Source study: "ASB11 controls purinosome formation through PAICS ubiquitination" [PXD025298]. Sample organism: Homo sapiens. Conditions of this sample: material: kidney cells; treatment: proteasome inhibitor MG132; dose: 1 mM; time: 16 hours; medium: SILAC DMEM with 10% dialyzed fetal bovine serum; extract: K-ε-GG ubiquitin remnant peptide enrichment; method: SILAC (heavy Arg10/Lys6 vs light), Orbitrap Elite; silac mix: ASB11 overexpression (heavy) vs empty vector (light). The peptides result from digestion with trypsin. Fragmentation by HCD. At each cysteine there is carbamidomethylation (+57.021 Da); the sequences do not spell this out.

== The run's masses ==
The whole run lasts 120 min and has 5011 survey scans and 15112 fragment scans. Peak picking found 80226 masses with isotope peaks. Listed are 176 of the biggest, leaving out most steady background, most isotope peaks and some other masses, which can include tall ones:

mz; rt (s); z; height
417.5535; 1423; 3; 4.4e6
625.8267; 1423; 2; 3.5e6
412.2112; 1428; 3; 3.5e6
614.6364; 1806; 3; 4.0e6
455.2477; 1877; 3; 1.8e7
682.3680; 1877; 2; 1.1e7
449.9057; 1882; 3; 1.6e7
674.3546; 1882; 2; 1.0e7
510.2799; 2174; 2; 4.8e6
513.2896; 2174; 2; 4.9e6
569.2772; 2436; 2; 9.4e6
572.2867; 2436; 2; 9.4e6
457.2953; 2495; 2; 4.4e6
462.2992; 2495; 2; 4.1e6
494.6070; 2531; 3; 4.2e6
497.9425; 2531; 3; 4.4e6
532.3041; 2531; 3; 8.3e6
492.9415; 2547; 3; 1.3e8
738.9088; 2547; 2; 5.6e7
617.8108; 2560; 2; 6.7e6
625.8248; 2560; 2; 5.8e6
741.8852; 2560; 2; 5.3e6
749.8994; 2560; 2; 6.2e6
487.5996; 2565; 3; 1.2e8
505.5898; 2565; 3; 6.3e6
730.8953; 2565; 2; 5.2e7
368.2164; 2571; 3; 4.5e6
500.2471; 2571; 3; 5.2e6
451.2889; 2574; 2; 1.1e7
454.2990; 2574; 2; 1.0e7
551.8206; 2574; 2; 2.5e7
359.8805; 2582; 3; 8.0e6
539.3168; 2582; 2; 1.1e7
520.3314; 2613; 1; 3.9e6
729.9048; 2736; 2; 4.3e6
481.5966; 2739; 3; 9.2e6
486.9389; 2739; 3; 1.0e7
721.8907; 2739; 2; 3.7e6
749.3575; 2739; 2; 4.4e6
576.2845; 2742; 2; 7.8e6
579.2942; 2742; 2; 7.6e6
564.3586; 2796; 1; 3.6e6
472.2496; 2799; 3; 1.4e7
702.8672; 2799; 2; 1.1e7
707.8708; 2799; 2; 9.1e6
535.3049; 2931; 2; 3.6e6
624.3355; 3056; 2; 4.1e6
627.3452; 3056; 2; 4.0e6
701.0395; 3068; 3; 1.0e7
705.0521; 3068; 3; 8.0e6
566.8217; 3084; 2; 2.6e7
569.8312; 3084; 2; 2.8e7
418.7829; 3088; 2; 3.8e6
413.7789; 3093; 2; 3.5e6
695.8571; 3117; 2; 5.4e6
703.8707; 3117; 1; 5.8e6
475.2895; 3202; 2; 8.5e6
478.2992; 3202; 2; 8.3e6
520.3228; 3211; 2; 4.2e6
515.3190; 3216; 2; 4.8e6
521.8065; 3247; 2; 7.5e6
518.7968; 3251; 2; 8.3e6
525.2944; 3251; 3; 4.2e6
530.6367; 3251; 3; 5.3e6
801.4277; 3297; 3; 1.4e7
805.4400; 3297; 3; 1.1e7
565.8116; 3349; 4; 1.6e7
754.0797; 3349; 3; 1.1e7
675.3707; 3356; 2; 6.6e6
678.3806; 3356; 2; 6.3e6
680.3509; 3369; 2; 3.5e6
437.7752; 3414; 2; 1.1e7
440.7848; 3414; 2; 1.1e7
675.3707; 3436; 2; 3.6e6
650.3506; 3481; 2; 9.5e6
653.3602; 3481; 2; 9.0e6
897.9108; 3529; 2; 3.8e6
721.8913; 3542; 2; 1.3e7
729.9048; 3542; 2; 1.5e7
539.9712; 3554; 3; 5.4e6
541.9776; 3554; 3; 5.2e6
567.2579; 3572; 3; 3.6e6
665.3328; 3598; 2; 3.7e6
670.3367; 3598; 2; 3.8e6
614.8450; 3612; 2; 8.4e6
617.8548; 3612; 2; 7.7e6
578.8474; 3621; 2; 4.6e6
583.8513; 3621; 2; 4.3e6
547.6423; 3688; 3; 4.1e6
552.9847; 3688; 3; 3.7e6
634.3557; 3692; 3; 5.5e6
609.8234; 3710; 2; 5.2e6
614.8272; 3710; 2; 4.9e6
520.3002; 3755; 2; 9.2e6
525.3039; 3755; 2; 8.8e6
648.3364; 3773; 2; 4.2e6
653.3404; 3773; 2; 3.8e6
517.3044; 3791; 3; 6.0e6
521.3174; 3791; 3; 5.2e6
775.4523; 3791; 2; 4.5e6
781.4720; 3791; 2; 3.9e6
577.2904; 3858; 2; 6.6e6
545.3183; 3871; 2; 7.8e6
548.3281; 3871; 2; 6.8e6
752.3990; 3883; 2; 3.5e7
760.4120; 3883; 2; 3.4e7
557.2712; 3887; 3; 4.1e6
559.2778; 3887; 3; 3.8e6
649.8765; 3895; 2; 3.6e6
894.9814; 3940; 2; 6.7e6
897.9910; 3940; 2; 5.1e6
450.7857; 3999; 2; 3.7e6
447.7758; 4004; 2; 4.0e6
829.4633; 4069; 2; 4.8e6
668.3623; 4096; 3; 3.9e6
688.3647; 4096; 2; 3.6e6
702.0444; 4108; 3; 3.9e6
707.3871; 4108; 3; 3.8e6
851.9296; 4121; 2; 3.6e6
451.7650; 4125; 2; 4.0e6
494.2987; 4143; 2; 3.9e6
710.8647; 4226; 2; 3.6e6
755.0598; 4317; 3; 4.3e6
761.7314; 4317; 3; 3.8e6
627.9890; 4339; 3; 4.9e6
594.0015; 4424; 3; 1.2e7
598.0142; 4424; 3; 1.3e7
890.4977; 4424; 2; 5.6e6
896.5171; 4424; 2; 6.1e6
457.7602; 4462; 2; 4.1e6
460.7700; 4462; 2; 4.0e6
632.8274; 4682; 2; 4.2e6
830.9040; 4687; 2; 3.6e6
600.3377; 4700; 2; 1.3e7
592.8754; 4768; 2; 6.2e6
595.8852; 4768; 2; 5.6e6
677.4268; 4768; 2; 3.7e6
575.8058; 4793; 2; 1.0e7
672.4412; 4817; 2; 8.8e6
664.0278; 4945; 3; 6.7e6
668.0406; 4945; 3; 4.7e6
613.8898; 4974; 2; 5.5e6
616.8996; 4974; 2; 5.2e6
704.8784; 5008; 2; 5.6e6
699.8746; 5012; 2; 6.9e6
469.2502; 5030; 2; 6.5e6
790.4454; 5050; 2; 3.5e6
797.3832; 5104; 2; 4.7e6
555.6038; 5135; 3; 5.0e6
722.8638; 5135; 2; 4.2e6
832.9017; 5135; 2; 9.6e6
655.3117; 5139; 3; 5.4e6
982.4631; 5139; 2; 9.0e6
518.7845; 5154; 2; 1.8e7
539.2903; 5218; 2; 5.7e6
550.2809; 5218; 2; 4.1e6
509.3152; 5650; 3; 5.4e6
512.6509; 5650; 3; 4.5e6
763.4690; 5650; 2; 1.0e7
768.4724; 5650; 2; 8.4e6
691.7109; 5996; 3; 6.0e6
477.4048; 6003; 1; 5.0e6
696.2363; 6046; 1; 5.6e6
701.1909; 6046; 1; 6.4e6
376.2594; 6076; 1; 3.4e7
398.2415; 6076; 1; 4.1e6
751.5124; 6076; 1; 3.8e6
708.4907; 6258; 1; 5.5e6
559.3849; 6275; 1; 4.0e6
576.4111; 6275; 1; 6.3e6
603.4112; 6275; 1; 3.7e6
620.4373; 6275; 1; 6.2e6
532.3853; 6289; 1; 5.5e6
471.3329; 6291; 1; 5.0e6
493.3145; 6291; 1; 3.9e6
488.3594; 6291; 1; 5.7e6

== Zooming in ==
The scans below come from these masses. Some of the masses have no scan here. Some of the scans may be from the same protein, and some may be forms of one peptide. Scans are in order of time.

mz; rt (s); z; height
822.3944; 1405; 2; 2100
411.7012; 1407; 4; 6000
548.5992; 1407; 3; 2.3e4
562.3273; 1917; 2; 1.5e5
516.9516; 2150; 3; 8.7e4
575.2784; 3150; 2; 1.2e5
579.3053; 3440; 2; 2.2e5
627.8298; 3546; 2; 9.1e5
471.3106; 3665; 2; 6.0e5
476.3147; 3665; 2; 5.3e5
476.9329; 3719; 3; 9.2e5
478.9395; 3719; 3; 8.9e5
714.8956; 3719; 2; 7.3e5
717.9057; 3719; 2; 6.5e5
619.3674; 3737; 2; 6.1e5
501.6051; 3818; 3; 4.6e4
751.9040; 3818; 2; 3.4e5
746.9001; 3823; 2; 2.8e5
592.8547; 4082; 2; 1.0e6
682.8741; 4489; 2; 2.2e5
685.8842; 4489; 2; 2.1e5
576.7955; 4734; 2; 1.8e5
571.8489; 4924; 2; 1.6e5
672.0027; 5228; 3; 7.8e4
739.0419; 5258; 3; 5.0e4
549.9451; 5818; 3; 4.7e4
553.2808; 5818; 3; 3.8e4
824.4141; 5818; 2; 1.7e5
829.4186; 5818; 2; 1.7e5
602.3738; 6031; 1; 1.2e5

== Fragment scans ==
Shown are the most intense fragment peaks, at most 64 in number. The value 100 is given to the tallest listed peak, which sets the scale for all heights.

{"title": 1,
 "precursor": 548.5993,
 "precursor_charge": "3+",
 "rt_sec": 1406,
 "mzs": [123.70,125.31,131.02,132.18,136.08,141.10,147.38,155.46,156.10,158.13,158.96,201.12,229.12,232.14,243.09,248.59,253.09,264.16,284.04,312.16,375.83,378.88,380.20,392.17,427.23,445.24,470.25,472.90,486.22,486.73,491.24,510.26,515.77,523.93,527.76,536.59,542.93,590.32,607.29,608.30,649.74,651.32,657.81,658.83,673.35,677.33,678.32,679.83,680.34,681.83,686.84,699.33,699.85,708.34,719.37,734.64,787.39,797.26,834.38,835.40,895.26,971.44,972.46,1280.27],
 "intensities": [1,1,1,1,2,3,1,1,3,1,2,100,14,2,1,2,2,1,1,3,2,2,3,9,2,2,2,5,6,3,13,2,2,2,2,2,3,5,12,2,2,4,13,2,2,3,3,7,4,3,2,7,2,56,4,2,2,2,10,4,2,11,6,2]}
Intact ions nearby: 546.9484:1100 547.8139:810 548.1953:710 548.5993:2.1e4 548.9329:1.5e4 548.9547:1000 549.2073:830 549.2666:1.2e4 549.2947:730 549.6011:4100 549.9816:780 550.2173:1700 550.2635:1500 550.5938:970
Sequence: DITTK[+114.0429]HDEVVCGR (prob. 0.99)
Source protein: Serine/threonine-protein kinase RIO3 (RIOK3, O14730)
Ions assigned: 201.12 [a2] | 708.34 [y11^2] | 229.12 [b2] | 491.24 [y4] | 657.81 [y10^2] | 607.29 [y9^2] | 971.44 [y8] | 834.38 [y7] | 392.17 [y3] | 699.33 [y11-H2O^2] | 486.22 [y8^2] | 590.32 [y5] | 486.73 [y8^2 iso1] | 542.93 [p-NH3^3] | 380.20 [internal K[+114.0429]H] | 312.16 [b3-H2O] | 445.24 [internal TTK[+114.0429]] | 510.26 [y12^3] | 232.14 [y2] | 699.85 [y11-H2O^2 iso1] | 673.35 [b5] | 427.23 [internal TTK[+114.0429]-H2O] | 253.09 [internal HD]

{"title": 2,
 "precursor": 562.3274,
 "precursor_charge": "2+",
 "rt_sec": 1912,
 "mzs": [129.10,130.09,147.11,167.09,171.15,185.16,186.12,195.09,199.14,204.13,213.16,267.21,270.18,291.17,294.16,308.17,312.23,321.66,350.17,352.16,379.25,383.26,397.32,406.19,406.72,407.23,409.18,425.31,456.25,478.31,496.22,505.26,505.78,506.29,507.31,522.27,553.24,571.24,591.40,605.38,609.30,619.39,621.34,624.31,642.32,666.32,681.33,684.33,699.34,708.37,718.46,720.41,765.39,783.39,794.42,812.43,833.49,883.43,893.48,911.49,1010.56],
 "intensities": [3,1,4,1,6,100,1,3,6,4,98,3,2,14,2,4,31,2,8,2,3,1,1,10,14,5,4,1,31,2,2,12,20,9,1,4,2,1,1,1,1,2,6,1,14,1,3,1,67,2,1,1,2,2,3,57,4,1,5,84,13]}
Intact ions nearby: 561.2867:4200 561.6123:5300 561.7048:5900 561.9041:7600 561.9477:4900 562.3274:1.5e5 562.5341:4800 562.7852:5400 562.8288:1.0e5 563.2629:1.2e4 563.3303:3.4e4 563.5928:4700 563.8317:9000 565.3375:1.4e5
Sequence: no confident match

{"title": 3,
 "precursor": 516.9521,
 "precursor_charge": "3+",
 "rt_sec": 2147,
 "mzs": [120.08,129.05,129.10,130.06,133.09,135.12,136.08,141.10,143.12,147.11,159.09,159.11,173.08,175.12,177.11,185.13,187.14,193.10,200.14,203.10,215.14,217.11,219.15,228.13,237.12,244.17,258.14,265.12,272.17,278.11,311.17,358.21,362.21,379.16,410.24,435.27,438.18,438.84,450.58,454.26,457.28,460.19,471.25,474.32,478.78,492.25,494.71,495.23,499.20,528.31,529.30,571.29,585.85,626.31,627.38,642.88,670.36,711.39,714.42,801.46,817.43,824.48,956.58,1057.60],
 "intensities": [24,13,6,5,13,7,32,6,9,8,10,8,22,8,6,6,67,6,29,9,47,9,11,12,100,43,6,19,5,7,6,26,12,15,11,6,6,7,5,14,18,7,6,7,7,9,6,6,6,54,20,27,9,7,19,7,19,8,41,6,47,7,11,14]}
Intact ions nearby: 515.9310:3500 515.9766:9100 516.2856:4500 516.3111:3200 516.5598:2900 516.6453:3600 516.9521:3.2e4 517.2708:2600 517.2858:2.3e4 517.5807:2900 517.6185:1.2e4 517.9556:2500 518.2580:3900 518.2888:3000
Sequence: TYNITK[+114.0429]SVAVNPK (prob. 0.99)
Source protein: Structural maintenance of chromosomes protein 4 (SMC4, Q9NTJ3)
Ions assigned: 237.12 [a2] | 187.14 [internal IT-CO] | 528.31 [y5] | 215.14 [internal IT] | 817.43 [b6-H2O] | 244.17 [y2] | 714.42 [y7] | 136.08 [immonium Y] | 200.14 [internal NI-CO] | 358.21 [y3] | 529.30 [y9^2] | 265.12 [b2] | 627.38 [y6] | 457.28 [y4] | 379.16 [b3] | 1057.60 [y9] | 228.13 [internal NI] | 585.85 [y10^2] | 492.25 [b4] | 147.11 [y1] | 278.11 [internal YN] | 478.78 [y8^2] | 642.88 [y11^2] | 258.14 [internal SVA] | 129.10 [y1-H2O] | 311.17 [internal VNP]

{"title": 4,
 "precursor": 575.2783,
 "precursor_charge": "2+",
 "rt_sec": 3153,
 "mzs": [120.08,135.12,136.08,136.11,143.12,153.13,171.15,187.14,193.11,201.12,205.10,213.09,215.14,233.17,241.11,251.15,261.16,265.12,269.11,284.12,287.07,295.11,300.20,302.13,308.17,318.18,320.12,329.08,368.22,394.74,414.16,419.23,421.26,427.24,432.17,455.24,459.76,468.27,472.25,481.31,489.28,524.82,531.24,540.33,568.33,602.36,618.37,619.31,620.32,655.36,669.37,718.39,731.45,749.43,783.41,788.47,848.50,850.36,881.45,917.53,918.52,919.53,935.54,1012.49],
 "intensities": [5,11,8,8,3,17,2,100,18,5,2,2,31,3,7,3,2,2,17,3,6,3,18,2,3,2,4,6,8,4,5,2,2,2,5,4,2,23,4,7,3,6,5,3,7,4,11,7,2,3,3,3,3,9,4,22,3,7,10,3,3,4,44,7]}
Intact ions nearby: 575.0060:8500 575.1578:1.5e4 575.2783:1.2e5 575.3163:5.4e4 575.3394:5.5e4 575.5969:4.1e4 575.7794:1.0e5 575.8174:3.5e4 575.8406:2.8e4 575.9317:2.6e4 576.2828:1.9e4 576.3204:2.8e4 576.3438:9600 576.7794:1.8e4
Sequence: HMYVFGDFK[+6.0201] (prob. 0.99)
Source protein: Endoplasmic reticulum resident protein 44 (ERP44, Q9BS26)
Ions assigned: 300.20 [y2] | 153.13 [y1] | 269.11 [b2] | 135.12 [y1-H2O] | 881.45 [y7] | 136.08 [immonium Y] | 136.11 [y1-NH3] | 1012.49 [y8] | 850.36 [b7] | 241.11 [a2] | 432.17 [b3] | 120.08 [immonium F] | 531.24 [b4] | 414.16 [b3-H2O] | 472.25 [y4] | 320.12 [internal FGD] | 718.39 [y6]

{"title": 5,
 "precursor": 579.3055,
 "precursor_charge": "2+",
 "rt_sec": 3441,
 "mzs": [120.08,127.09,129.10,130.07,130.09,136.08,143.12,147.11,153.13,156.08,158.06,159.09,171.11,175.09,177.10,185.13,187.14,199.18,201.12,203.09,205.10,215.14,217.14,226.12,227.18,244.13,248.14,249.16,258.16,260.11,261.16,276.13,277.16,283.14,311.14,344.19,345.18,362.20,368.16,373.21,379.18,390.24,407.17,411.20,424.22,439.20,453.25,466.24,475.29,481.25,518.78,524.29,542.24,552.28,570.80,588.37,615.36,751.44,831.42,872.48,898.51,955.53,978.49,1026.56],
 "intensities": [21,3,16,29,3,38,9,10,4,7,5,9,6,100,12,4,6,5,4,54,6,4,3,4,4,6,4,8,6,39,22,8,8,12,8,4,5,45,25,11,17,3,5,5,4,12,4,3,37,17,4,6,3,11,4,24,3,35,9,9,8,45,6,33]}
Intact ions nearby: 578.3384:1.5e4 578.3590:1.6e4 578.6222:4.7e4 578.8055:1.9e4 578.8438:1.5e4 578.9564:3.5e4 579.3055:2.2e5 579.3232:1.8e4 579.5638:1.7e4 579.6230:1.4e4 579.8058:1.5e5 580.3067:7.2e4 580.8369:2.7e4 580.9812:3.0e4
Sequence: MAGFYIITNK (prob. 0.99)
Source protein: Structural maintenance of chromosomes protein 4 (SMC4, Q9NTJ3)
Ions assigned: 175.09 [a2] | 203.09 [b2] | 955.53 [y8] | 362.20 [y3] | 260.11 [b3] | 136.08 [immonium Y] | 475.29 [y4] | 751.44 [y6] | 1026.56 [y9] | 368.16 [internal GFY] | 588.37 [y5] | 261.16 [y2] | 120.08 [immonium F] | 379.18 [a4] | 481.25 [internal GFYI] | 129.10 [y1-H2O] | 177.10 [internal GF-CO] | 283.14 [internal FY-CO] | 439.20 [internal AGFY] | 147.11 [y1] | 898.51 [y7] | 277.16 [internal YI] | 311.14 [internal FY] | 249.16 [internal YI-CO] | 276.13 [internal AGF] | 205.10 [internal GF] | 187.14 [internal IT-CO] | 244.13 [y2-NH3] | 199.18 [internal II-CO] | 345.18 [y3-NH3] | 407.17 [b4] | 215.14 [internal IT] | 227.18 [internal II] | 344.19 [y3-H2O] | 424.22 [internal FYI] | 130.09 [y1-NH3] | 390.24 [internal YII]

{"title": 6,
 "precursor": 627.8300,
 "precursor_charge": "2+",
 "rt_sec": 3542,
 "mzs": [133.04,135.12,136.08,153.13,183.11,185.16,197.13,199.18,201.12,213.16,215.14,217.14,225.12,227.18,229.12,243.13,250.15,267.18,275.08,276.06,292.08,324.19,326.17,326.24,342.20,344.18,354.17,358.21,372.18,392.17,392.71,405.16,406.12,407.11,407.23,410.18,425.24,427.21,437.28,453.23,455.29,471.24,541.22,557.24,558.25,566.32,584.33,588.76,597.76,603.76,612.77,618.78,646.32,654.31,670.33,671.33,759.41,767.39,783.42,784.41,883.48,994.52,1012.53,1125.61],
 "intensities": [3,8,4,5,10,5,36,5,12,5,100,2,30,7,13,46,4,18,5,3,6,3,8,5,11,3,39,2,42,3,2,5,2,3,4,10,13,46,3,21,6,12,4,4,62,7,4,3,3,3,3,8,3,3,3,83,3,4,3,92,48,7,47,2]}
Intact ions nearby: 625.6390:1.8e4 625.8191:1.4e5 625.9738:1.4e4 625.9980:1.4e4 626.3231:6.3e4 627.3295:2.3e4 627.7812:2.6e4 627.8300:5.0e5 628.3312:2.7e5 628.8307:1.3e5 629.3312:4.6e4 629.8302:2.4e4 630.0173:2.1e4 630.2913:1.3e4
Sequence: ELEVLLMCNK[+6.0201] (prob. 0.99)
Source protein: Large ribosomal subunit protein eL32 (RPL32, P62910)
Ions assigned: 215.14 [a2] | 784.41 [y6] | 671.33 [y5] | 558.25 [y4] | 883.48 [y7] | 1012.53 [y8] | 427.21 [y3] | 243.13 [b2] | 372.18 [b3] | 354.17 [b3-H2O] | 225.12 [b2-H2O] | 453.23 [b4-H2O] | 267.18 [y2] | 229.12 [internal EV] | 201.12 [internal EV-CO] | 471.24 [b4] | 342.20 [internal LEV] | 410.18 [y3-NH3] | 135.12 [y1-H2O] | 994.52 [y8-H2O] | 227.18 [internal LL] | 566.32 [b5-H2O] | 455.29 [internal LEVL] | 292.08 [internal MC] | 213.16 [internal VL] | 199.18 [internal LL-CO] | 153.13 [y1] | 185.16 [internal VL-CO] | 326.24 [internal VLL] | 405.16 [internal LMC] | 275.08 [internal CN] | 541.22 [y4-NH3] | 584.33 [b5] | 767.39 [y6-NH3] | 250.15 [y2-NH3] | 344.18 [a3] | 133.04 [immonium C(cam)] | 324.19 [internal LEV-H2O] | 406.12 [internal MCN] | 358.21 [internal LLM] | 392.71 [y6^2] | 1125.61 [y9]

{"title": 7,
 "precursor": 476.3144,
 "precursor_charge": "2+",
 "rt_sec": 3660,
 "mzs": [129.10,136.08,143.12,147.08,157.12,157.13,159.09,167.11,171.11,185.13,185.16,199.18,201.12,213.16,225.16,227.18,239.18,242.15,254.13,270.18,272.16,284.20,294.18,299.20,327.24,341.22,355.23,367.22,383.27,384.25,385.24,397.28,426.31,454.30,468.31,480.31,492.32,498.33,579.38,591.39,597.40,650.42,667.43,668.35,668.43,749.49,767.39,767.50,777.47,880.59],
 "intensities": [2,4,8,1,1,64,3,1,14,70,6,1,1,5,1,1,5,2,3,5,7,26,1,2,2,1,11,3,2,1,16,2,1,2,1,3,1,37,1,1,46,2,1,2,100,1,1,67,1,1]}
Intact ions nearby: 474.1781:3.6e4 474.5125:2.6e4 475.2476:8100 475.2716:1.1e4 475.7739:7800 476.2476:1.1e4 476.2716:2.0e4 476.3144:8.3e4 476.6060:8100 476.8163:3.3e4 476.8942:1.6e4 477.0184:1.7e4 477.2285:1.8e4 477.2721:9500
Sequence: ALVAVLLSR[+10.0083] (prob. 0.99)
Source protein: Stalled ribosome sensor GCN1 (GCN1, Q92616)
Ions assigned: 668.43 [y6] | 185.13 [b2] | 767.50 [b8] | 157.13 [a2] | 597.40 [y5] | 498.33 [y4] | 284.20 [b3] | 385.24 [y3] | 171.11 [internal VA] | 355.23 [b4] | 143.12 [internal VA-CO] | 272.16 [y2] | 185.16 [internal LV-CO] | 270.18 [internal VAV] | 213.16 [internal LV] | 454.30 [b5] | 650.42 [y6-H2O] | 383.27 [internal LVAV] | 299.20 [y5^2] | 327.24 [a4] | 397.28 [internal AVLL] | 199.18 [internal LL-CO] | 749.49 [b8-H2O] | 426.31 [a5] | 201.12 [internal LS] | 227.18 [internal LL] | 880.59 [y8] | 384.25 [y7^2]

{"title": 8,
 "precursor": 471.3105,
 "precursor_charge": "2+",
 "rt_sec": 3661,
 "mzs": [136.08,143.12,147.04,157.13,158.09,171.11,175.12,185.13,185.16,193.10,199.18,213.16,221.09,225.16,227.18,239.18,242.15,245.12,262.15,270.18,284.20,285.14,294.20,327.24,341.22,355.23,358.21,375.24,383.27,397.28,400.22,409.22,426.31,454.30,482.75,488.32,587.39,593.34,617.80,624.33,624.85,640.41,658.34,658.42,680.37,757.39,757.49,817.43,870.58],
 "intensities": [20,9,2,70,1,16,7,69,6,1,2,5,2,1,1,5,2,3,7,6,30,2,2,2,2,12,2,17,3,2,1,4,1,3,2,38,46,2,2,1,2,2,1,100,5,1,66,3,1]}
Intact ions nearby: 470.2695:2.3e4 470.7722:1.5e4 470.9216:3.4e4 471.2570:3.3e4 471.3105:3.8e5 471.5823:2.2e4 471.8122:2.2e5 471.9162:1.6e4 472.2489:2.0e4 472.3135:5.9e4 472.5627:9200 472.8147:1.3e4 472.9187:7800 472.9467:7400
Against scan 7, this peptide measures about 10.01 Da lighter. The peaks in common include scan 7's b2, b3, b4 and b5. Moved by the same mass, divided by the ion's charge: scan 7's y2 to 262.15, y3 to 375.24, y4 to 488.32, y5 to 587.39, y5^2 to 294.20.
Sequence: ALVAVLLSR (prob. 0.99)
Source protein: Stalled ribosome sensor GCN1 (GCN1, Q92616)
Ions assigned: 658.42 [y6] | 157.13 [a2] | 185.13 [b2] | 757.49 [y7] | 587.39 [y5] | 488.32 [y4] | 284.20 [b3] | 375.24 [y3] | 171.11 [internal VA] | 355.23 [b4] | 143.12 [internal VA-CO] | 262.15 [y2] | 175.12 [y1] | 185.16 [internal LV-CO] | 270.18 [internal VAV] | 213.16 [internal LV] | 454.30 [b5] | 383.27 [internal LVAV] | 245.12 [y2-NH3] | 358.21 [y3-NH3] | 199.18 [internal LL-CO] | 327.24 [a4] | 294.20 [y5^2] | 397.28 [internal AVLL] | 640.41 [y6-H2O] | 227.18 [internal LL] | 870.58 [y8] | 158.09 [y1-NH3] | 426.31 [a5]

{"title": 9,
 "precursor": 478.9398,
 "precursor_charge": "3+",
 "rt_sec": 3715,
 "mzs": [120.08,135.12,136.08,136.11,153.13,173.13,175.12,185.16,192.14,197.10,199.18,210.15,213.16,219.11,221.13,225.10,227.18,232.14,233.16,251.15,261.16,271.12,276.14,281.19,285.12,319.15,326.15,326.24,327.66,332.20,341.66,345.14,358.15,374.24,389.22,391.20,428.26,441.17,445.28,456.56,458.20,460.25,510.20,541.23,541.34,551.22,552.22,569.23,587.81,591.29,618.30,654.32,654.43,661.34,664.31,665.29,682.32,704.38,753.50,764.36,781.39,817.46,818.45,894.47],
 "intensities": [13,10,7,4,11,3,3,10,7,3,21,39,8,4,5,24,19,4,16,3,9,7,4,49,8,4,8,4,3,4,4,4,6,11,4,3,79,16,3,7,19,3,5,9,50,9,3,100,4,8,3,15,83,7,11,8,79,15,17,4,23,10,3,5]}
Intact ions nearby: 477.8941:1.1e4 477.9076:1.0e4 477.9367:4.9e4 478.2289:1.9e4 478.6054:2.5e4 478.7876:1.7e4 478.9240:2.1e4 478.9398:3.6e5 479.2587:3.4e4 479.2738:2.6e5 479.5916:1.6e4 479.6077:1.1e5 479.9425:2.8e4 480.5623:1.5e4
Sequence: SHTDQLVLIFAGK[+6.0201] (prob. 0.99)
Source protein: Ubiquilin-1 (UBQLN1, Q9UMX0)
Ions assigned: 569.23 [b5] | 654.43 [y6] | 428.26 [y4] | 682.32 [b6] | 541.34 [y5] | 281.19 [y3] | 210.15 [y2] | 225.10 [b2] | 781.39 [b7] | 199.18 [internal LI-CO] | 227.18 [internal LI] | 753.50 [y7] | 233.16 [internal IF-CO] | 441.17 [b4] | 654.32 [a6] | 120.08 [immonium F] | 664.31 [b6-H2O] | 153.13 [y1] | 374.24 [internal LIF] | 135.12 [y1-H2O] | 185.16 [internal LV-CO] | 551.22 [b5-H2O] | 261.16 [internal IF] | 541.23 [a5] | 665.29 [b6-NH3] | 326.15 [b3] | 285.12 [b5^2] | 213.16 [internal LV] | 192.14 [y2-H2O] | 894.47 [b8] | 326.24 [internal LVL] | 341.66 [b6^2] | 332.20 [internal IFA] | 276.14 [internal FAG] | 389.22 [internal IFAG] | 136.11 [y1-NH3] | 345.14 [internal TDQ] | 219.11 [internal FA] | 764.36 [b7-NH3] | 552.22 [b5-H2O iso1] | 197.10 [a2] | 391.20 [b7^2] | 445.28 [internal LIFA]

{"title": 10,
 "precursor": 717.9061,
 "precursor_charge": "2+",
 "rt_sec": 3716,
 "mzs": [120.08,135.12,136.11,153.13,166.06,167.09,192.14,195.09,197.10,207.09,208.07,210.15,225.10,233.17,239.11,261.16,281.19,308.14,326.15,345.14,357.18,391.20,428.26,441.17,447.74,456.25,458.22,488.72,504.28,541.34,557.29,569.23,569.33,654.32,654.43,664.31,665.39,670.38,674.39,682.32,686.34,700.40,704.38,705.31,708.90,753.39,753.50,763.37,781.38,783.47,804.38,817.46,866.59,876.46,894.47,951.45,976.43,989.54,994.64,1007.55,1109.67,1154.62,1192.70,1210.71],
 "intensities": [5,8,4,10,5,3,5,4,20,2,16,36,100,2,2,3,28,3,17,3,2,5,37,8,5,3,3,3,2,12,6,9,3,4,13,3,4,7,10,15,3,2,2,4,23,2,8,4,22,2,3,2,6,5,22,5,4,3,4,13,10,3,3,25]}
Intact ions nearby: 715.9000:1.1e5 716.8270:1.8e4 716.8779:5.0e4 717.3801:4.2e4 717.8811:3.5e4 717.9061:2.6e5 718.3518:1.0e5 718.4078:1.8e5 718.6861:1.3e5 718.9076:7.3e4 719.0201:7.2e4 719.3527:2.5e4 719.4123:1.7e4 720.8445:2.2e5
Same neutral mass as scan 9, in a different charge state and at about the same time. Recurring here: scan 9's b8, y1, y2, y3, y4, y5, y6 and y7.
Sequence: SHTDQLVLIFAGK[+6.0201] (prob. 0.99)
Source protein: Ubiquilin-1 (UBQLN1, Q9UMX0)
Ions assigned: 225.10 [b2] | 428.26 [y4] | 210.15 [y2] | 281.19 [y3] | 1210.71 [y11] | 708.90 [p-H2O^2] | 894.47 [b8] | 781.38 [b7] | 197.10 [a2] | 326.15 [b3] | 682.32 [b6] | 1007.55 [b9] | 654.43 [y6] | 541.34 [y5] | 153.13 [y1] | 674.39 [y12^2] | 1109.67 [y10] | 569.23 [b5] | 135.12 [y1-H2O] | 753.50 [y7] | 441.17 [b4] | 866.59 [y8] | 447.74 [b8^2] | 192.14 [y2-H2O] | 120.08 [immonium F] | 391.20 [b7^2] | 876.46 [b8-H2O] | 763.37 [b7-H2O] | 994.64 [y9] | 665.39 [y12-H2O^2] | 136.11 [y1-NH3] | 654.32 [a6] | 989.54 [b9-H2O] | 1154.62 [b10] | 1192.70 [y11-H2O] | 458.22 [internal TDQL] | 664.31 [b6-H2O] | 456.25 [internal DQLV] | 261.16 [internal IF] | 345.14 [internal TDQ] | 308.14 [b3-H2O] | 504.28 [b9^2] | 357.18 [internal DQL] | 239.11 [internal HT] | 207.09 [b2-H2O] | 753.39 [a7] | 233.17 [internal IF-CO]

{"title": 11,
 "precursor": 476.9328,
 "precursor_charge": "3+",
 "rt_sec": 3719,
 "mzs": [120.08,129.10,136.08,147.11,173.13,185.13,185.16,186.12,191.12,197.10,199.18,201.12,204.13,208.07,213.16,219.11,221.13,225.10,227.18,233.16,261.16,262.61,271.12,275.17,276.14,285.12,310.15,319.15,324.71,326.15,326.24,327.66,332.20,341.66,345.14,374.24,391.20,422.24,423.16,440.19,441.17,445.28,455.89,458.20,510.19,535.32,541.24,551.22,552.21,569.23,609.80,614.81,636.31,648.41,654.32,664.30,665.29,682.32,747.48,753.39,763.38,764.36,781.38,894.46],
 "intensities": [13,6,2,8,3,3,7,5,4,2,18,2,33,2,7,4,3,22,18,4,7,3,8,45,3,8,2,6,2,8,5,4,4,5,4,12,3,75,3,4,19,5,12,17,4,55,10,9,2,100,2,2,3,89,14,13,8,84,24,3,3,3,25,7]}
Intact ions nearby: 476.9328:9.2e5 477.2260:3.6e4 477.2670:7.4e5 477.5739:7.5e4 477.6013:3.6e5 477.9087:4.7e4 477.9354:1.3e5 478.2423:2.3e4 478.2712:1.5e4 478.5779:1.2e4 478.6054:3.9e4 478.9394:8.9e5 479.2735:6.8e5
Against scan 9, this peptide measures about 6.02 Da lighter. Recurring here: that scan's b4, b5, b5^2, b6, b6^2, b7, b7^2 and b8. Shifted by that mass: that scan's y1 to 147.11, y2 to 204.13, y3 to 275.17, y4 to 422.24, y5 to 535.32.
Sequence: SHTDQLVLIFAGK (prob. 0.99)
Source protein: Ubiquilin-1 (UBQLN1, Q9UMX0)
Ions assigned: 569.23 [b5] | 648.41 [y6] | 682.32 [b6] | 422.24 [y4] | 535.32 [y5] | 275.17 [y3] | 204.13 [y2] | 781.38 [b7] | 747.48 [y7] | 225.10 [b2] | 441.17 [b4] | 199.18 [internal LI-CO] | 227.18 [internal LI] | 654.32 [a6] | 664.30 [b6-H2O] | 120.08 [immonium F] | 374.24 [y7^2] | 541.24 [a5] | 551.22 [b5-H2O] | 326.15 [b3] | 147.11 [y1] | 665.29 [b6-NH3] | 285.12 [b5^2] | 261.16 [internal IF] | 213.16 [internal LV] | 185.16 [internal LV-CO] | 894.46 [b8] | 129.10 [y1-H2O] | 186.12 [y2-H2O] | 326.24 [internal LVL] | 445.28 [internal LIFA] | 341.66 [b6^2] | 233.16 [internal IF-CO] | 332.20 [internal IFA] | 345.14 [internal TDQ] | 219.11 [internal FA] | 191.12 [internal FA-CO] | 753.39 [a7] | 764.36 [b7-NH3] | 276.14 [internal FAG] | 391.20 [b7^2] | 763.38 [b7-H2O] | 423.16 [b4-H2O] | 324.71 [y6^2] | 197.10 [a2]

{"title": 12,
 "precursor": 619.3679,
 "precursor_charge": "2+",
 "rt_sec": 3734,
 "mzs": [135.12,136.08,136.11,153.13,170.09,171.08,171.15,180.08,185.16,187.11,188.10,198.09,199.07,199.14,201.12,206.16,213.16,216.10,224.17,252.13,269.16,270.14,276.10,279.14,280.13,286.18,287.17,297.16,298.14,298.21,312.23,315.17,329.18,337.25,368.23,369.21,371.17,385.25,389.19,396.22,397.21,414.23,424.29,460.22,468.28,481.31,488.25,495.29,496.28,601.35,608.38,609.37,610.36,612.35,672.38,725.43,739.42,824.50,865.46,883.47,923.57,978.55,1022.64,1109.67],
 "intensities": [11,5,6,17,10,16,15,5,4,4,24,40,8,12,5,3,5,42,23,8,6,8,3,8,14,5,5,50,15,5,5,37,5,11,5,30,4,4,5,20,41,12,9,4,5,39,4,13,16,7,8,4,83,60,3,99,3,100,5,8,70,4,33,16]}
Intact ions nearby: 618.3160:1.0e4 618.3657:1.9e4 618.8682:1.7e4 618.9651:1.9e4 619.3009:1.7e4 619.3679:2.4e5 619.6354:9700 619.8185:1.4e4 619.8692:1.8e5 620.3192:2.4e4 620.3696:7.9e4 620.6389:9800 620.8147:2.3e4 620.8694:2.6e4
Sequence: QSVVVLMGSLAK[+6.0201] (prob. 0.99)
Source protein: Stalled ribosome sensor GCN1 (GCN1, Q92616)
Ions assigned: 824.50 [y8] | 725.43 [y7] | 610.36 [p-H2O^2] | 923.57 [y9] | 612.35 [y6] | 297.16 [b3-H2O] | 216.10 [b2] | 397.21 [b4-NH3] | 198.09 [b2-H2O] | 481.31 [y5] | 315.17 [b3] | 1022.64 [y10] | 188.10 [a2] | 224.17 [y2] | 396.22 [b4-H2O] | 153.13 [y1] | 496.28 [b5-NH3] | 1109.67 [y11] | 171.15 [internal VV-CO] | 298.14 [b3-NH3] | 495.29 [b5-H2O] | 414.23 [b4] | 199.14 [internal VV] | 337.25 [y3] | 135.12 [y1-H2O] | 424.29 [y4] | 608.38 [b6-H2O] | 199.07 [b2-NH3] | 883.47 [b9-H2O] | 136.11 [y1-NH3] | 201.12 [internal SL] | 213.16 [internal VL] | 329.18 [internal GSLA] | 389.19 [internal LMGS] | 286.18 [internal SVV] | 312.23 [internal VVL] | 287.17 [a3] | 298.21 [internal VVV] | 187.11 [internal SV] | 185.16 [internal VL-CO] | 385.25 [internal SVVV] | 739.42 [b7-H2O] | 276.10 [internal MGS] | 206.16 [y2-H2O]

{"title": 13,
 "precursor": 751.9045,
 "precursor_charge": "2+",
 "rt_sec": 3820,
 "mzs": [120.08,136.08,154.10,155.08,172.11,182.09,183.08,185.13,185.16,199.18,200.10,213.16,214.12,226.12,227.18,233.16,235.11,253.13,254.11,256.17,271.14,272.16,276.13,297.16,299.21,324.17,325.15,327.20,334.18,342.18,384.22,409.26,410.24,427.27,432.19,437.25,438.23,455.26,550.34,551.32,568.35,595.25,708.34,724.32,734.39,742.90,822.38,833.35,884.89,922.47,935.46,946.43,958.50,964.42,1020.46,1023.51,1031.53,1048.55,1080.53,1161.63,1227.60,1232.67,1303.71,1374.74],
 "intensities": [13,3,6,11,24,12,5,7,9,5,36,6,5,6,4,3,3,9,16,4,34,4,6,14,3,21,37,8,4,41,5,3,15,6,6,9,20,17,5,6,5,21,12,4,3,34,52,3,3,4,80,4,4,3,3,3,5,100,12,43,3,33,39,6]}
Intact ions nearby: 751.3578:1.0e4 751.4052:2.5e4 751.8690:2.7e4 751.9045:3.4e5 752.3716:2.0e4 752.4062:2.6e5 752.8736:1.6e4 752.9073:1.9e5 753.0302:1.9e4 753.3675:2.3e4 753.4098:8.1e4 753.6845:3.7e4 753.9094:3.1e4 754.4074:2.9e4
Sequence: QAAAIILNIYCSR[+10.0083] (prob. 0.99)
Source protein: Stalled ribosome sensor GCN1 (GCN1, Q92616)
Ions assigned: 1048.55 [y8] | 935.46 [y7] | 822.38 [y6] | 1161.63 [y9] | 342.18 [b4] | 1303.71 [y11] | 325.15 [b4-NH3] | 200.10 [b2] | 742.90 [p-H2O^2] | 271.14 [b3] | 1232.67 [y10] | 172.11 [a2] | 595.25 [y4] | 324.17 [b4-H2O] | 438.23 [b5-NH3] | 455.26 [b5] | 254.11 [b3-NH3] | 708.34 [y5] | 182.09 [b2-H2O] | 437.25 [b5-H2O] | 253.13 [b3-H2O] | 327.20 [internal AAAI] | 185.13 [y1] | 551.32 [b6-NH3] | 432.19 [y3] | 427.27 [a5] | 1374.74 [y12] | 568.35 [b6] | 183.08 [b2-NH3] | 214.12 [internal AAA] | 199.18 [internal II-CO] | 1031.53 [y8-NH3] | 550.34 [b6-H2O] | 256.17 [internal AAI] | 227.18 [internal II] | 136.08 [immonium Y]

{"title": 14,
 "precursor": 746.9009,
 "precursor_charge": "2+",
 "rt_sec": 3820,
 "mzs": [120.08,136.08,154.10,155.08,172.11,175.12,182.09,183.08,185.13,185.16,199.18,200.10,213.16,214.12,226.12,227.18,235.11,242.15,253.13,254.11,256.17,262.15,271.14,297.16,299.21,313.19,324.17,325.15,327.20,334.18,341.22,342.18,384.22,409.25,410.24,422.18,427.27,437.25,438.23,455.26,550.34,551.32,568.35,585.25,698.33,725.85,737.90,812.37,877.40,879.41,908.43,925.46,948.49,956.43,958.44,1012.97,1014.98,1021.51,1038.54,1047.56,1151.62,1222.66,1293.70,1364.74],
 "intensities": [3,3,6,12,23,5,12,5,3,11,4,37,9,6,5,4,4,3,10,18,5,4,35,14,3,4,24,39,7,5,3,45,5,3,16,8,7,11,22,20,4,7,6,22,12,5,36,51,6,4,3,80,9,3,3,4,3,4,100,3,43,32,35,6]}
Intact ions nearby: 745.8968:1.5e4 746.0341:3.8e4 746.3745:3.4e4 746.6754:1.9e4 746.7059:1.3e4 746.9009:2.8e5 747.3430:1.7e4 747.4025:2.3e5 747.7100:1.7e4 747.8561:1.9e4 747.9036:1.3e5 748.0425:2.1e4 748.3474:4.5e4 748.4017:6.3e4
Relative to scan 13, the neutral mass is about 10.01 Da lighter. Recurring here: that scan's b2, b3, b4, b5 and b6. Shifted by that mass: scan 13's y1 to 175.12, y3 to 422.18, y4 to 585.25, y5 to 698.33, y6 to 812.37.
Sequence: QAAAIILNIYCSR (prob. 0.99)
Source protein: Stalled ribosome sensor GCN1 (GCN1, Q92616)
Ions assigned: 1038.54 [y8] | 925.46 [y7] | 812.37 [y6] | 342.18 [b4] | 1151.62 [y9] | 325.15 [b4-NH3] | 200.10 [b2] | 737.90 [p-H2O^2] | 1293.70 [y11] | 271.14 [b3] | 1222.66 [y10] | 324.17 [b4-H2O] | 172.11 [a2] | 585.25 [y4] | 438.23 [b5-NH3] | 455.26 [b5] | 254.11 [b3-NH3] | 698.33 [y5] | 182.09 [b2-H2O] | 437.25 [b5-H2O] | 253.13 [b3-H2O] | 422.18 [y3] | 427.27 [a5] | 327.20 [internal AAAI] | 551.32 [b6-NH3] | 1364.74 [y12] | 568.35 [b6] | 214.12 [internal AAA] | 183.08 [b2-NH3] | 256.17 [internal AAI] | 175.12 [y1] | 262.15 [y2] | 227.18 [internal II] | 199.18 [internal II-CO] | 1021.51 [y8-NH3] | 550.34 [b6-H2O] | 341.22 [internal ILN] | 908.43 [y7-NH3] | 185.13 [internal AI] | 136.08 [immonium Y]

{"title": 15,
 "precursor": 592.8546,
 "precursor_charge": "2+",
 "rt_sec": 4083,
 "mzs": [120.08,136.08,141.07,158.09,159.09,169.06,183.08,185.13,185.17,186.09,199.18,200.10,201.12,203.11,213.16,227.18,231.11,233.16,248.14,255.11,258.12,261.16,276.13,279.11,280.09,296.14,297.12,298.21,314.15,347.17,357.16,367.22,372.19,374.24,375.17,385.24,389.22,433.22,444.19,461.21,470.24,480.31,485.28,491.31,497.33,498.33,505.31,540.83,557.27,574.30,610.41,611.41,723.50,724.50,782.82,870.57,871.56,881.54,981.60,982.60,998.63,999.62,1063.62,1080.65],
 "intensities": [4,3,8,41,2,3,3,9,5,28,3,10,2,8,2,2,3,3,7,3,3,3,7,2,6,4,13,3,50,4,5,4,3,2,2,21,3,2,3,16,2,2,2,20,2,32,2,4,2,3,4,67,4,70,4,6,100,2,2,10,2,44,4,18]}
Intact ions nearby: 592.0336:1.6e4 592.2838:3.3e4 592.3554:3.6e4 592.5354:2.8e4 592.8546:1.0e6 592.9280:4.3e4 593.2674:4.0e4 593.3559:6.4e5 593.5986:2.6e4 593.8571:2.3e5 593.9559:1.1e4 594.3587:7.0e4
Sequence: NAQFIIISLR[+10.0083] (prob. 0.99)
Source protein: Structural maintenance of chromosomes protein 4 (SMC4, Q9NTJ3)
Ions assigned: 871.56 [y7] | 724.50 [y6] | 611.41 [y5] | 314.15 [b3] | 999.62 [y8] | 158.09 [a2] | 498.33 [y4] | 186.09 [b2] | 385.24 [y3] | 491.31 [y8-H2O^2] | 461.21 [b4] | 297.12 [b3-NH3] | 200.10 [internal AQ] | 185.13 [y1] | 276.13 [internal QF] | 248.14 [internal QF-CO] | 296.14 [b3-H2O] | 120.08 [immonium F] | 347.17 [internal AQF] | 444.19 [b4-NH3] | 298.21 [y2] | 574.30 [b5] | 261.16 [internal FI] | 233.16 [internal FI-CO] | 199.18 [internal II-CO] | 389.22 [internal QFI] | 169.06 [b2-NH3] | 433.22 [a4] | 227.18 [internal II] | 374.24 [internal FII] | 201.12 [internal IS] | 557.27 [b5-NH3] | 981.60 [y8-H2O]

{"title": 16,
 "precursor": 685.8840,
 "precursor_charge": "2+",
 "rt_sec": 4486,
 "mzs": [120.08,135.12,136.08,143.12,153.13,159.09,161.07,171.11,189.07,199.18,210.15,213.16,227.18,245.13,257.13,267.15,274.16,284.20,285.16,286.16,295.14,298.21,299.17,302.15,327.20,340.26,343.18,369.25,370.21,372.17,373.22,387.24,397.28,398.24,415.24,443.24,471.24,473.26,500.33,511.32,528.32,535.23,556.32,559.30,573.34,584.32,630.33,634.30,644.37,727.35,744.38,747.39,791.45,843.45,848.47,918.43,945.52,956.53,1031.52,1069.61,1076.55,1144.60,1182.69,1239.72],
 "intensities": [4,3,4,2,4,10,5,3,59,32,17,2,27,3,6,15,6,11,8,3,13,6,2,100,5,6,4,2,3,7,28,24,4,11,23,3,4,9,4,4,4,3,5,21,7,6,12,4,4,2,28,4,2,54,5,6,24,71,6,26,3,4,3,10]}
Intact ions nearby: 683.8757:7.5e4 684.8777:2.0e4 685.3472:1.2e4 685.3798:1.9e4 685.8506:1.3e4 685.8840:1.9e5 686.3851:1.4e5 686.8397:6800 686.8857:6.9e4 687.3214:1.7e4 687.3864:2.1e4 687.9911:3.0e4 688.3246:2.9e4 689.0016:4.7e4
Sequence: MGLIIVNAWYGK[+6.0201] (prob. 0.99)
Source protein: DnaJ homolog subfamily C member 11 (DNAJC11, Q9NVH1)
Ions assigned: 302.15 [b3] | 956.53 [y8] | 189.07 [b2] | 843.45 [y7] | 199.18 [internal LI-CO] | 373.22 [y3] | 744.38 [y6] | 227.18 [internal LI] | 1069.61 [y9] | 387.24 [a4] | 415.24 [b4] | 559.30 [y4] | 210.15 [y2] | 630.33 [y5] | 284.20 [internal GLI] | 398.24 [internal IVNA] | 159.09 [immonium W] | 1239.72 [y11] | 285.16 [internal VNA] | 372.17 [internal NAW] | 274.16 [a3] | 340.26 [internal LII] | 327.20 [internal IVN] | 161.07 [a2] | 397.28 [internal GLII] | 471.24 [internal VNAW] | 136.08 [immonium Y] | 153.13 [y1] | 500.33 [a5] | 528.32 [b5] | 135.12 [y1-H2O] | 171.11 [internal GL] | 286.16 [internal VNA iso1] | 1182.69 [y10] | 535.23 [internal NAWY] | 143.12 [internal GL-CO] | 727.35 [y6-NH3] | 213.16 [internal IV]

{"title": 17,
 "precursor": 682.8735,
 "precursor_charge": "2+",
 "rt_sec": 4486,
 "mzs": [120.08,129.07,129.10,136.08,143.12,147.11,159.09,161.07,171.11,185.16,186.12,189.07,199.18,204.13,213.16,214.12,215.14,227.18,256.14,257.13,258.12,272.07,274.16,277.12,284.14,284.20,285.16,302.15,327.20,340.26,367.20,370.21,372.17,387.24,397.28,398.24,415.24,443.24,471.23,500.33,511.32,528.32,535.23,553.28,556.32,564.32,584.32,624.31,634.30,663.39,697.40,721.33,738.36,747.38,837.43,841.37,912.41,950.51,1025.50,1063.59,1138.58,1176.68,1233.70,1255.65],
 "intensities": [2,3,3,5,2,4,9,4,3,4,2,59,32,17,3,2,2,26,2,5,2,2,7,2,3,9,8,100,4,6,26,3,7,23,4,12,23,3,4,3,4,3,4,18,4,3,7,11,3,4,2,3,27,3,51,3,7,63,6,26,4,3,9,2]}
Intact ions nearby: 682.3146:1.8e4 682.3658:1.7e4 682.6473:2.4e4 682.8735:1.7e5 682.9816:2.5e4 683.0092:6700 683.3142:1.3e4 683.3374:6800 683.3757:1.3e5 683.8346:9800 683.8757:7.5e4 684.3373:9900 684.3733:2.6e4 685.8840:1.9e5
Against scan 16, this peptide measures about 6.02 Da lighter. Shared peaks include scan 16's b2, b3, b4 and b5. Moved by the same mass: scan 16's y1 to 147.11, y2 to 204.13, y3 to 367.20, y4 to 553.28, y5 to 624.31.
Sequence: MGLIIVNAWYGK (prob. 0.99)
Source protein: DnaJ homolog subfamily C member 11 (DNAJC11, Q9NVH1)
Ions assigned: 302.15 [b3] | 950.51 [y8] | 189.07 [b2] | 837.43 [y7] | 199.18 [internal LI-CO] | 738.36 [y6] | 227.18 [internal LI] | 367.20 [y3] | 1063.59 [y9] | 415.24 [b4] | 387.24 [a4] | 553.28 [y4] | 204.13 [y2] | 398.24 [internal IVNA] | 624.31 [y5] | 159.09 [immonium W] | 284.20 [internal GLI] | 1233.70 [y11] | 285.16 [internal VNA] | 274.16 [a3] | 372.17 [internal NAW] | 340.26 [internal LII] | 136.08 [immonium Y] | 327.20 [internal IVN] | 471.23 [internal VNAW] | 147.11 [y1] | 397.28 [internal GLII] | 161.07 [a2] | 185.16 [internal IV-CO] | 535.23 [internal NAWY] | 213.16 [internal IV] | 129.10 [y1-H2O] | 528.32 [b5] | 284.14 [b3-H2O] | 171.11 [internal GL] | 500.33 [a5] | 721.33 [y6-NH3] | 1176.68 [y10] | 143.12 [internal GL-CO] | 258.12 [internal AW] | 186.12 [y2-H2O] | 214.12 [internal VN]

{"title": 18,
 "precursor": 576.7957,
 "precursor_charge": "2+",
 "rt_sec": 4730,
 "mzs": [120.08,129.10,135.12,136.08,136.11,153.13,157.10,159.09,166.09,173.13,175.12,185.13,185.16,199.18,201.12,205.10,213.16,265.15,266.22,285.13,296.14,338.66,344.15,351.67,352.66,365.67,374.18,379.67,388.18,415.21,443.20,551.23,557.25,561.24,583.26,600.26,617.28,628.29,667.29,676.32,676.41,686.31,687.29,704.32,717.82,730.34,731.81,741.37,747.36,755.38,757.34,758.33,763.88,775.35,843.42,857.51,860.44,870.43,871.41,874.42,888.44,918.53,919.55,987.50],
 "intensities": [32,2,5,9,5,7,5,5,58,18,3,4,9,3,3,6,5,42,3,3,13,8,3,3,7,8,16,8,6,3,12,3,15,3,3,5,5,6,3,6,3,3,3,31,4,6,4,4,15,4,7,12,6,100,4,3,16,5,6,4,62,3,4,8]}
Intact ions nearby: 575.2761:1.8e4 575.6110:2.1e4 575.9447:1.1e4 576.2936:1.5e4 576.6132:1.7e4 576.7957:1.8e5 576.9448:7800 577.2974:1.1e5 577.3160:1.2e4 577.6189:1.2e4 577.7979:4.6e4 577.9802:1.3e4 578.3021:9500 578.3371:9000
Sequence: GTHFNFAIVF (prob. 0.99)
Source protein: Histone deacetylase complex subunit SAP18 (SAP18, O00422)
Ions assigned: 775.35 [b7] | 888.44 [b8] | 166.09 [y1] | 265.15 [y2] | 120.08 [immonium F] | 704.32 [b6] | 860.44 [a8] | 747.36 [a7] | 557.25 [b5] | 296.14 [b3] | 758.33 [b7-NH3] | 443.20 [b4] | 185.16 [internal IV-CO] | 379.67 [b7-NH3^2] | 987.50 [b9] | 757.34 [b7-H2O] | 352.66 [b6^2] | 871.41 [b8-NH3] | 388.18 [b7^2] | 676.32 [a6] | 213.16 [internal IV] | 870.43 [b8-H2O] | 185.13 [internal AI] | 415.21 [a4] | 686.31 [b6-H2O] | 687.29 [b6-NH3] | 285.13 [internal HF] | 344.15 [b6-NH3^2]

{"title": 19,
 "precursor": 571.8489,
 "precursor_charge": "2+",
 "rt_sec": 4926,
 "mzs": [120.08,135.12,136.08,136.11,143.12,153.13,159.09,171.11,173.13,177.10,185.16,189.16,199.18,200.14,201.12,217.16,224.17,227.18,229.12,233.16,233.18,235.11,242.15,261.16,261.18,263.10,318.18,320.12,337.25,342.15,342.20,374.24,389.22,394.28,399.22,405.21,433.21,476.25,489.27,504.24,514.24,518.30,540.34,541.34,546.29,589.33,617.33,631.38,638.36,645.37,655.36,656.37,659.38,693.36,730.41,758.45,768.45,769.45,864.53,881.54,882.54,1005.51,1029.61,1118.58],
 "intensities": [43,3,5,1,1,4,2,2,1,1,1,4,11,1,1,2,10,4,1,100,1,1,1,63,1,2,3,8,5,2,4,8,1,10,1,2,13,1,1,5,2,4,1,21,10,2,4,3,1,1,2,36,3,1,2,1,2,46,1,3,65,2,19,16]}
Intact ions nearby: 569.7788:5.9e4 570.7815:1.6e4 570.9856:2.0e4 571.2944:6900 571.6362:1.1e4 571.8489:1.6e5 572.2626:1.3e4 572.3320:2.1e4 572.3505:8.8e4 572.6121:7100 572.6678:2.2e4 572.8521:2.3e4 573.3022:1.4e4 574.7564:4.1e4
Sequence: LFLIDFGLAK[+6.0201] (prob. 0.99)
Source protein: Casein kinase I isoform alpha (CSNK1A1, P48729) (or a close relative)
Ions assigned: 233.16 [a2] | 882.54 [y8] | 261.16 [b2] | 769.45 [y7] | 120.08 [immonium F] | 656.37 [y6] | 541.34 [y5] | 1029.61 [y9] | 433.21 [internal IDFG] | 199.18 [internal LI-CO] | 394.28 [y4] | 224.17 [y2] | 320.12 [internal DFG] | 374.24 [b3] | 337.25 [y3] | 153.13 [y1] | 227.18 [internal LI] | 342.20 [internal LID] | 135.12 [y1-H2O] | 318.18 [internal FGL] | 171.11 [internal GL] | 263.10 [internal DF] | 136.11 [y1-NH3] | 201.12 [internal ID-CO] | 235.11 [internal DF-CO] | 638.36 [y6-H2O] | 389.22 [internal FGLA] | 864.53 [y8-H2O] | 242.15 [internal GLA] | 489.27 [internal FLID] | 229.12 [internal ID] | 143.12 [internal GL-CO]

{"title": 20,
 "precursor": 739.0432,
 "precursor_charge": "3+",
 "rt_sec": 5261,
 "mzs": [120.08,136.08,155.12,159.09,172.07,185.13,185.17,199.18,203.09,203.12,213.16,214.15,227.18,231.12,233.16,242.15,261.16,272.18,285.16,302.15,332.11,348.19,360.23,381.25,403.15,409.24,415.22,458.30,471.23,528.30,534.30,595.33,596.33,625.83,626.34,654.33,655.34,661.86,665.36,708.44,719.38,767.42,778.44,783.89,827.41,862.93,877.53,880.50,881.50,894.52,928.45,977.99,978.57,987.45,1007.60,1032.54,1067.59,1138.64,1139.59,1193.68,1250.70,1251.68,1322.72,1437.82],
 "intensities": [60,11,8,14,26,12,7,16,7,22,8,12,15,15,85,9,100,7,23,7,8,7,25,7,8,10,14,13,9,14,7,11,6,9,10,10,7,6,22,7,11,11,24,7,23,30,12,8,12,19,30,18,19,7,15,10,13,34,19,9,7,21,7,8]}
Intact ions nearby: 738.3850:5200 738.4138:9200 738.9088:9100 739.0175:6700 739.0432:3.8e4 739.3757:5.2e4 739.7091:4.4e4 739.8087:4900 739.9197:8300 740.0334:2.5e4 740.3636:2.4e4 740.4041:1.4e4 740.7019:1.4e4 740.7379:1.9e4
Sequence: FLVMASEDALCTVLHLTER[+10.0083] (prob. 0.99)
Source protein: Stalled ribosome sensor GCN1 (GCN1, Q92616)
Ions assigned: 261.16 [b2] | 233.16 [a2] | 120.08 [immonium F] | 928.45 [y16^2] | 862.93 [y15^2] | 360.23 [b3] | 778.44 [y6] | 827.41 [y14^2] | 665.36 [y5] | 203.12 [internal VM-CO] | 1251.68 [y10] | 978.57 [y8] | 977.99 [y17^2] | 231.12 [internal VM] | 415.22 [y3] | 528.30 [y4] | 877.53 [y7] | 185.13 [y1] | 719.38 [y12^2] | 626.34 [y10^2] | 403.15 [internal ASED] | 332.11 [internal SED] | 213.16 [internal LV] | 185.17 [internal LV-CO] | 1322.72 [y11] | 203.09 [internal MA] | 302.15 [internal VMA] | 783.89 [y13^2] | 661.86 [y11^2]

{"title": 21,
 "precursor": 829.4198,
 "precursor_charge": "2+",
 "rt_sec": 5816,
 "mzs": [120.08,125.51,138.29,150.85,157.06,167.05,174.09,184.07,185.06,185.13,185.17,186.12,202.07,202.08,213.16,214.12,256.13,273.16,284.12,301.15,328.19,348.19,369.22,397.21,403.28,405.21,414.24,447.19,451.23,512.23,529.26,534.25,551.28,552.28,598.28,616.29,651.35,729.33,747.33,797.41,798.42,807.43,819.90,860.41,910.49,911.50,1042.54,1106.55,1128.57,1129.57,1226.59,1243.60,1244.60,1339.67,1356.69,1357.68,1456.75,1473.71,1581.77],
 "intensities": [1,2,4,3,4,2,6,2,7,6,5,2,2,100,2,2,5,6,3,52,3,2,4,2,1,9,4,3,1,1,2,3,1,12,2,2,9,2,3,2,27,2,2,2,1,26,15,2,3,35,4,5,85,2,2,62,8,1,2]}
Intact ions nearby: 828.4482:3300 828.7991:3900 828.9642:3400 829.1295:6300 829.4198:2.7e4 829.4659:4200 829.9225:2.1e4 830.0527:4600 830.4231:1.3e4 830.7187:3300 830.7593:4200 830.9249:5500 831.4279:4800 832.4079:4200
Sequence: SNVIDSMLFVFGYR[+10.0083] (prob. 0.99)
Source protein: Structural maintenance of chromosomes protein 4 (SMC4, Q9NTJ3)
Ions assigned: 202.08 [b2] | 1244.60 [y10] | 1357.68 [y11] | 301.15 [b3] | 1129.57 [y9] | 798.42 [y6] | 911.50 [y7] | 1042.54 [y8] | 552.28 [y4] | 405.21 [y3] | 651.35 [y5] | 1456.75 [y12] | 185.06 [b2-NH3] | 273.16 [a3] | 174.09 [a2] | 185.13 [y1] | 185.17 [internal VI-CO] | 414.24 [b4] | 1226.59 [y10-H2O] | 328.19 [internal VID] | 747.33 [b7] | 447.19 [internal IDSM] | 284.12 [b3-NH3] | 213.16 [internal VI] | 529.26 [b5] | 1339.67 [y11-H2O] | 186.12 [internal NV-CO] | 1106.55 [b10] | 214.12 [internal NV] | 598.28 [b6-H2O] | 616.29 [b6] | 348.19 [y2] | 397.21 [b4-NH3] | 729.33 [b7-H2O] | 184.07 [b2-H2O] | 860.41 [b8] | 512.23 [b5-NH3] | 120.08 [immonium F] | 451.23 [internal FVFG] | 1473.71 [b13]

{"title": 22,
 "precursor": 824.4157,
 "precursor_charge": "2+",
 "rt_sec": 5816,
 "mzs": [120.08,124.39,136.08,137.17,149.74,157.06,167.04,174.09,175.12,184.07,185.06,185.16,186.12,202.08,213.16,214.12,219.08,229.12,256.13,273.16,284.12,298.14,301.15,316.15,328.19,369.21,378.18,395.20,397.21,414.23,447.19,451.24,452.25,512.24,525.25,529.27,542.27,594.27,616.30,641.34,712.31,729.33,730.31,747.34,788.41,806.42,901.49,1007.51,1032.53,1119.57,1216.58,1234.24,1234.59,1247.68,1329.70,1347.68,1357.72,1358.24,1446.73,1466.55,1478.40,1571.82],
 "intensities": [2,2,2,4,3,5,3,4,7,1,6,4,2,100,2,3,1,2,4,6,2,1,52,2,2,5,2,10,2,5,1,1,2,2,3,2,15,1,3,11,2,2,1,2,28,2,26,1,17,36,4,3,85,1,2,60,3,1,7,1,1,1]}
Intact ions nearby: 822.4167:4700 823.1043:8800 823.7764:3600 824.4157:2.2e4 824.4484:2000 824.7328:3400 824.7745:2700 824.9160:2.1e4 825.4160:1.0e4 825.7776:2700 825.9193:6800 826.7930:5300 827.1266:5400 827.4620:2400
Compared with scan 21, the neutral mass is about 10.01 Da lighter. The peaks in common include scan 21's b2, b3, b4, b6 and b7. Moved by the same mass: scan 21's y1 to 175.12, y3 to 395.20, y4 to 542.27, y5 to 641.34, y6 to 788.41.
Sequence: SNVIDSMLFVFGYR (prob. 0.99)
Source protein: Structural maintenance of chromosomes protein 4 (SMC4, Q9NTJ3)
Ions assigned: 202.08 [b2] | 1234.59 [y10] | 1347.68 [y11] | 301.15 [b3] | 1119.57 [y9] | 788.41 [y6] | 901.49 [y7] | 1032.53 [y8] | 542.27 [y4] | 641.34 [y5] | 395.20 [y3] | 1446.73 [y12] | 175.12 [y1] | 185.06 [b2-NH3] | 273.16 [a3] | 414.23 [b4] | 1216.58 [y10-H2O] | 185.16 [internal VI-CO] | 174.09 [a2] | 525.25 [y4-NH3] | 616.30 [b6] | 214.12 [internal NV] | 328.19 [internal VID] | 747.34 [b7] | 316.15 [internal IDS] | 284.12 [b3-NH3] | 120.08 [immonium F] | 213.16 [internal VI] | 229.12 [internal ID] | 186.12 [internal NV-CO] | 378.18 [y3-NH3] | 136.08 [immonium Y] | 397.21 [b4-NH3] | 184.07 [b2-H2O] | 447.19 [internal IDSM] | 730.31 [b7-NH3] | 451.24 [internal FVFG] | 219.08 [internal SM] | 298.14 [internal IDS-H2O]

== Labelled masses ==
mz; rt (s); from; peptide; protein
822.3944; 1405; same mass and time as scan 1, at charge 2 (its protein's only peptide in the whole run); DITTK[+114.0429]HDEVVCGR; RIOK3 (rests on one peptide)
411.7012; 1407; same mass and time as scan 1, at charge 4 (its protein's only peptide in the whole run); DITTK[+114.0429]HDEVVCGR; RIOK3 (rests on one peptide)
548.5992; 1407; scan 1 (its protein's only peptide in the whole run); DITTK[+114.0429]HDEVVCGR; RIOK3 (rests on one peptide)
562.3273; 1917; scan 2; unknown; -
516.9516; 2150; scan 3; TYNITK[+114.0429]SVAVNPK; SMC4
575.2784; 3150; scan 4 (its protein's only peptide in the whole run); HMYVFGDFK[+6.0201]; ERP44 (rests on one peptide)
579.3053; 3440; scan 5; MAGFYIITNK; SMC4
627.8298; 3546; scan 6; ELEVLLMCNK[+6.0201]; RPL32
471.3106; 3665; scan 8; ALVAVLLSR; GCN1
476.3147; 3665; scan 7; ALVAVLLSR[+10.0083]; GCN1
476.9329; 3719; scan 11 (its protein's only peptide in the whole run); SHTDQLVLIFAGK; UBQLN1 (rests on one peptide)
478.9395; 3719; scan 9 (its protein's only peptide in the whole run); SHTDQLVLIFAGK[+6.0201]; UBQLN1 (rests on one peptide)
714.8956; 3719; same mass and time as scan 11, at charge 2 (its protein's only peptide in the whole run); SHTDQLVLIFAGK; UBQLN1 (rests on one peptide)
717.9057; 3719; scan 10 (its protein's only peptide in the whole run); SHTDQLVLIFAGK[+6.0201]; UBQLN1 (rests on one peptide)
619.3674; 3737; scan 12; QSVVVLMGSLAK[+6.0201]; GCN1
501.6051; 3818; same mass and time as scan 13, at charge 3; QAAAIILNIYCSR[+10.0083]; GCN1
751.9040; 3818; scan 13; QAAAIILNIYCSR[+10.0083]; GCN1
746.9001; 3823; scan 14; QAAAIILNIYCSR; GCN1
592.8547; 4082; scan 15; NAQFIIISLR[+10.0083]; SMC4
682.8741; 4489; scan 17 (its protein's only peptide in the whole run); MGLIIVNAWYGK; DNAJC11 (rests on one peptide)
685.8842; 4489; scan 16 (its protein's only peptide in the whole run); MGLIIVNAWYGK[+6.0201]; DNAJC11 (rests on one peptide)
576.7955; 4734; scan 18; GTHFNFAIVF; SAP18
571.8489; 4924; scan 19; LFLIDFGLAK[+6.0201]; CSNK1A1 (or a close relative)
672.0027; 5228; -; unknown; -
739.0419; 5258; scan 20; FLVMASEDALCTVLHLTER[+10.0083]; GCN1
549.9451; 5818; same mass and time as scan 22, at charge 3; SNVIDSMLFVFGYR; SMC4
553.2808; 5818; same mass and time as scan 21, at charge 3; SNVIDSMLFVFGYR[+10.0083]; SMC4
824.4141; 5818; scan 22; SNVIDSMLFVFGYR; SMC4
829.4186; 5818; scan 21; SNVIDSMLFVFGYR[+10.0083]; SMC4
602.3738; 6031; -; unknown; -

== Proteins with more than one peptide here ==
- Scans 3, 5, 15, 21 and 22: 4 peptides of Structural maintenance of chromosomes protein 4 (SMC4, Q9NTJ3). These scans cover residues 120-133, 1136-1145, 1243-1252 and 1268-1280 of its 1288 residues.
- Scans 7, 8, 12, 13, 14 and 20: 4 peptides of Stalled ribosome sensor GCN1 (GCN1, Q92616). These scans cover residues 530-548, 568-576, 1317-1328 and 2169-2181 of its 2671 residues.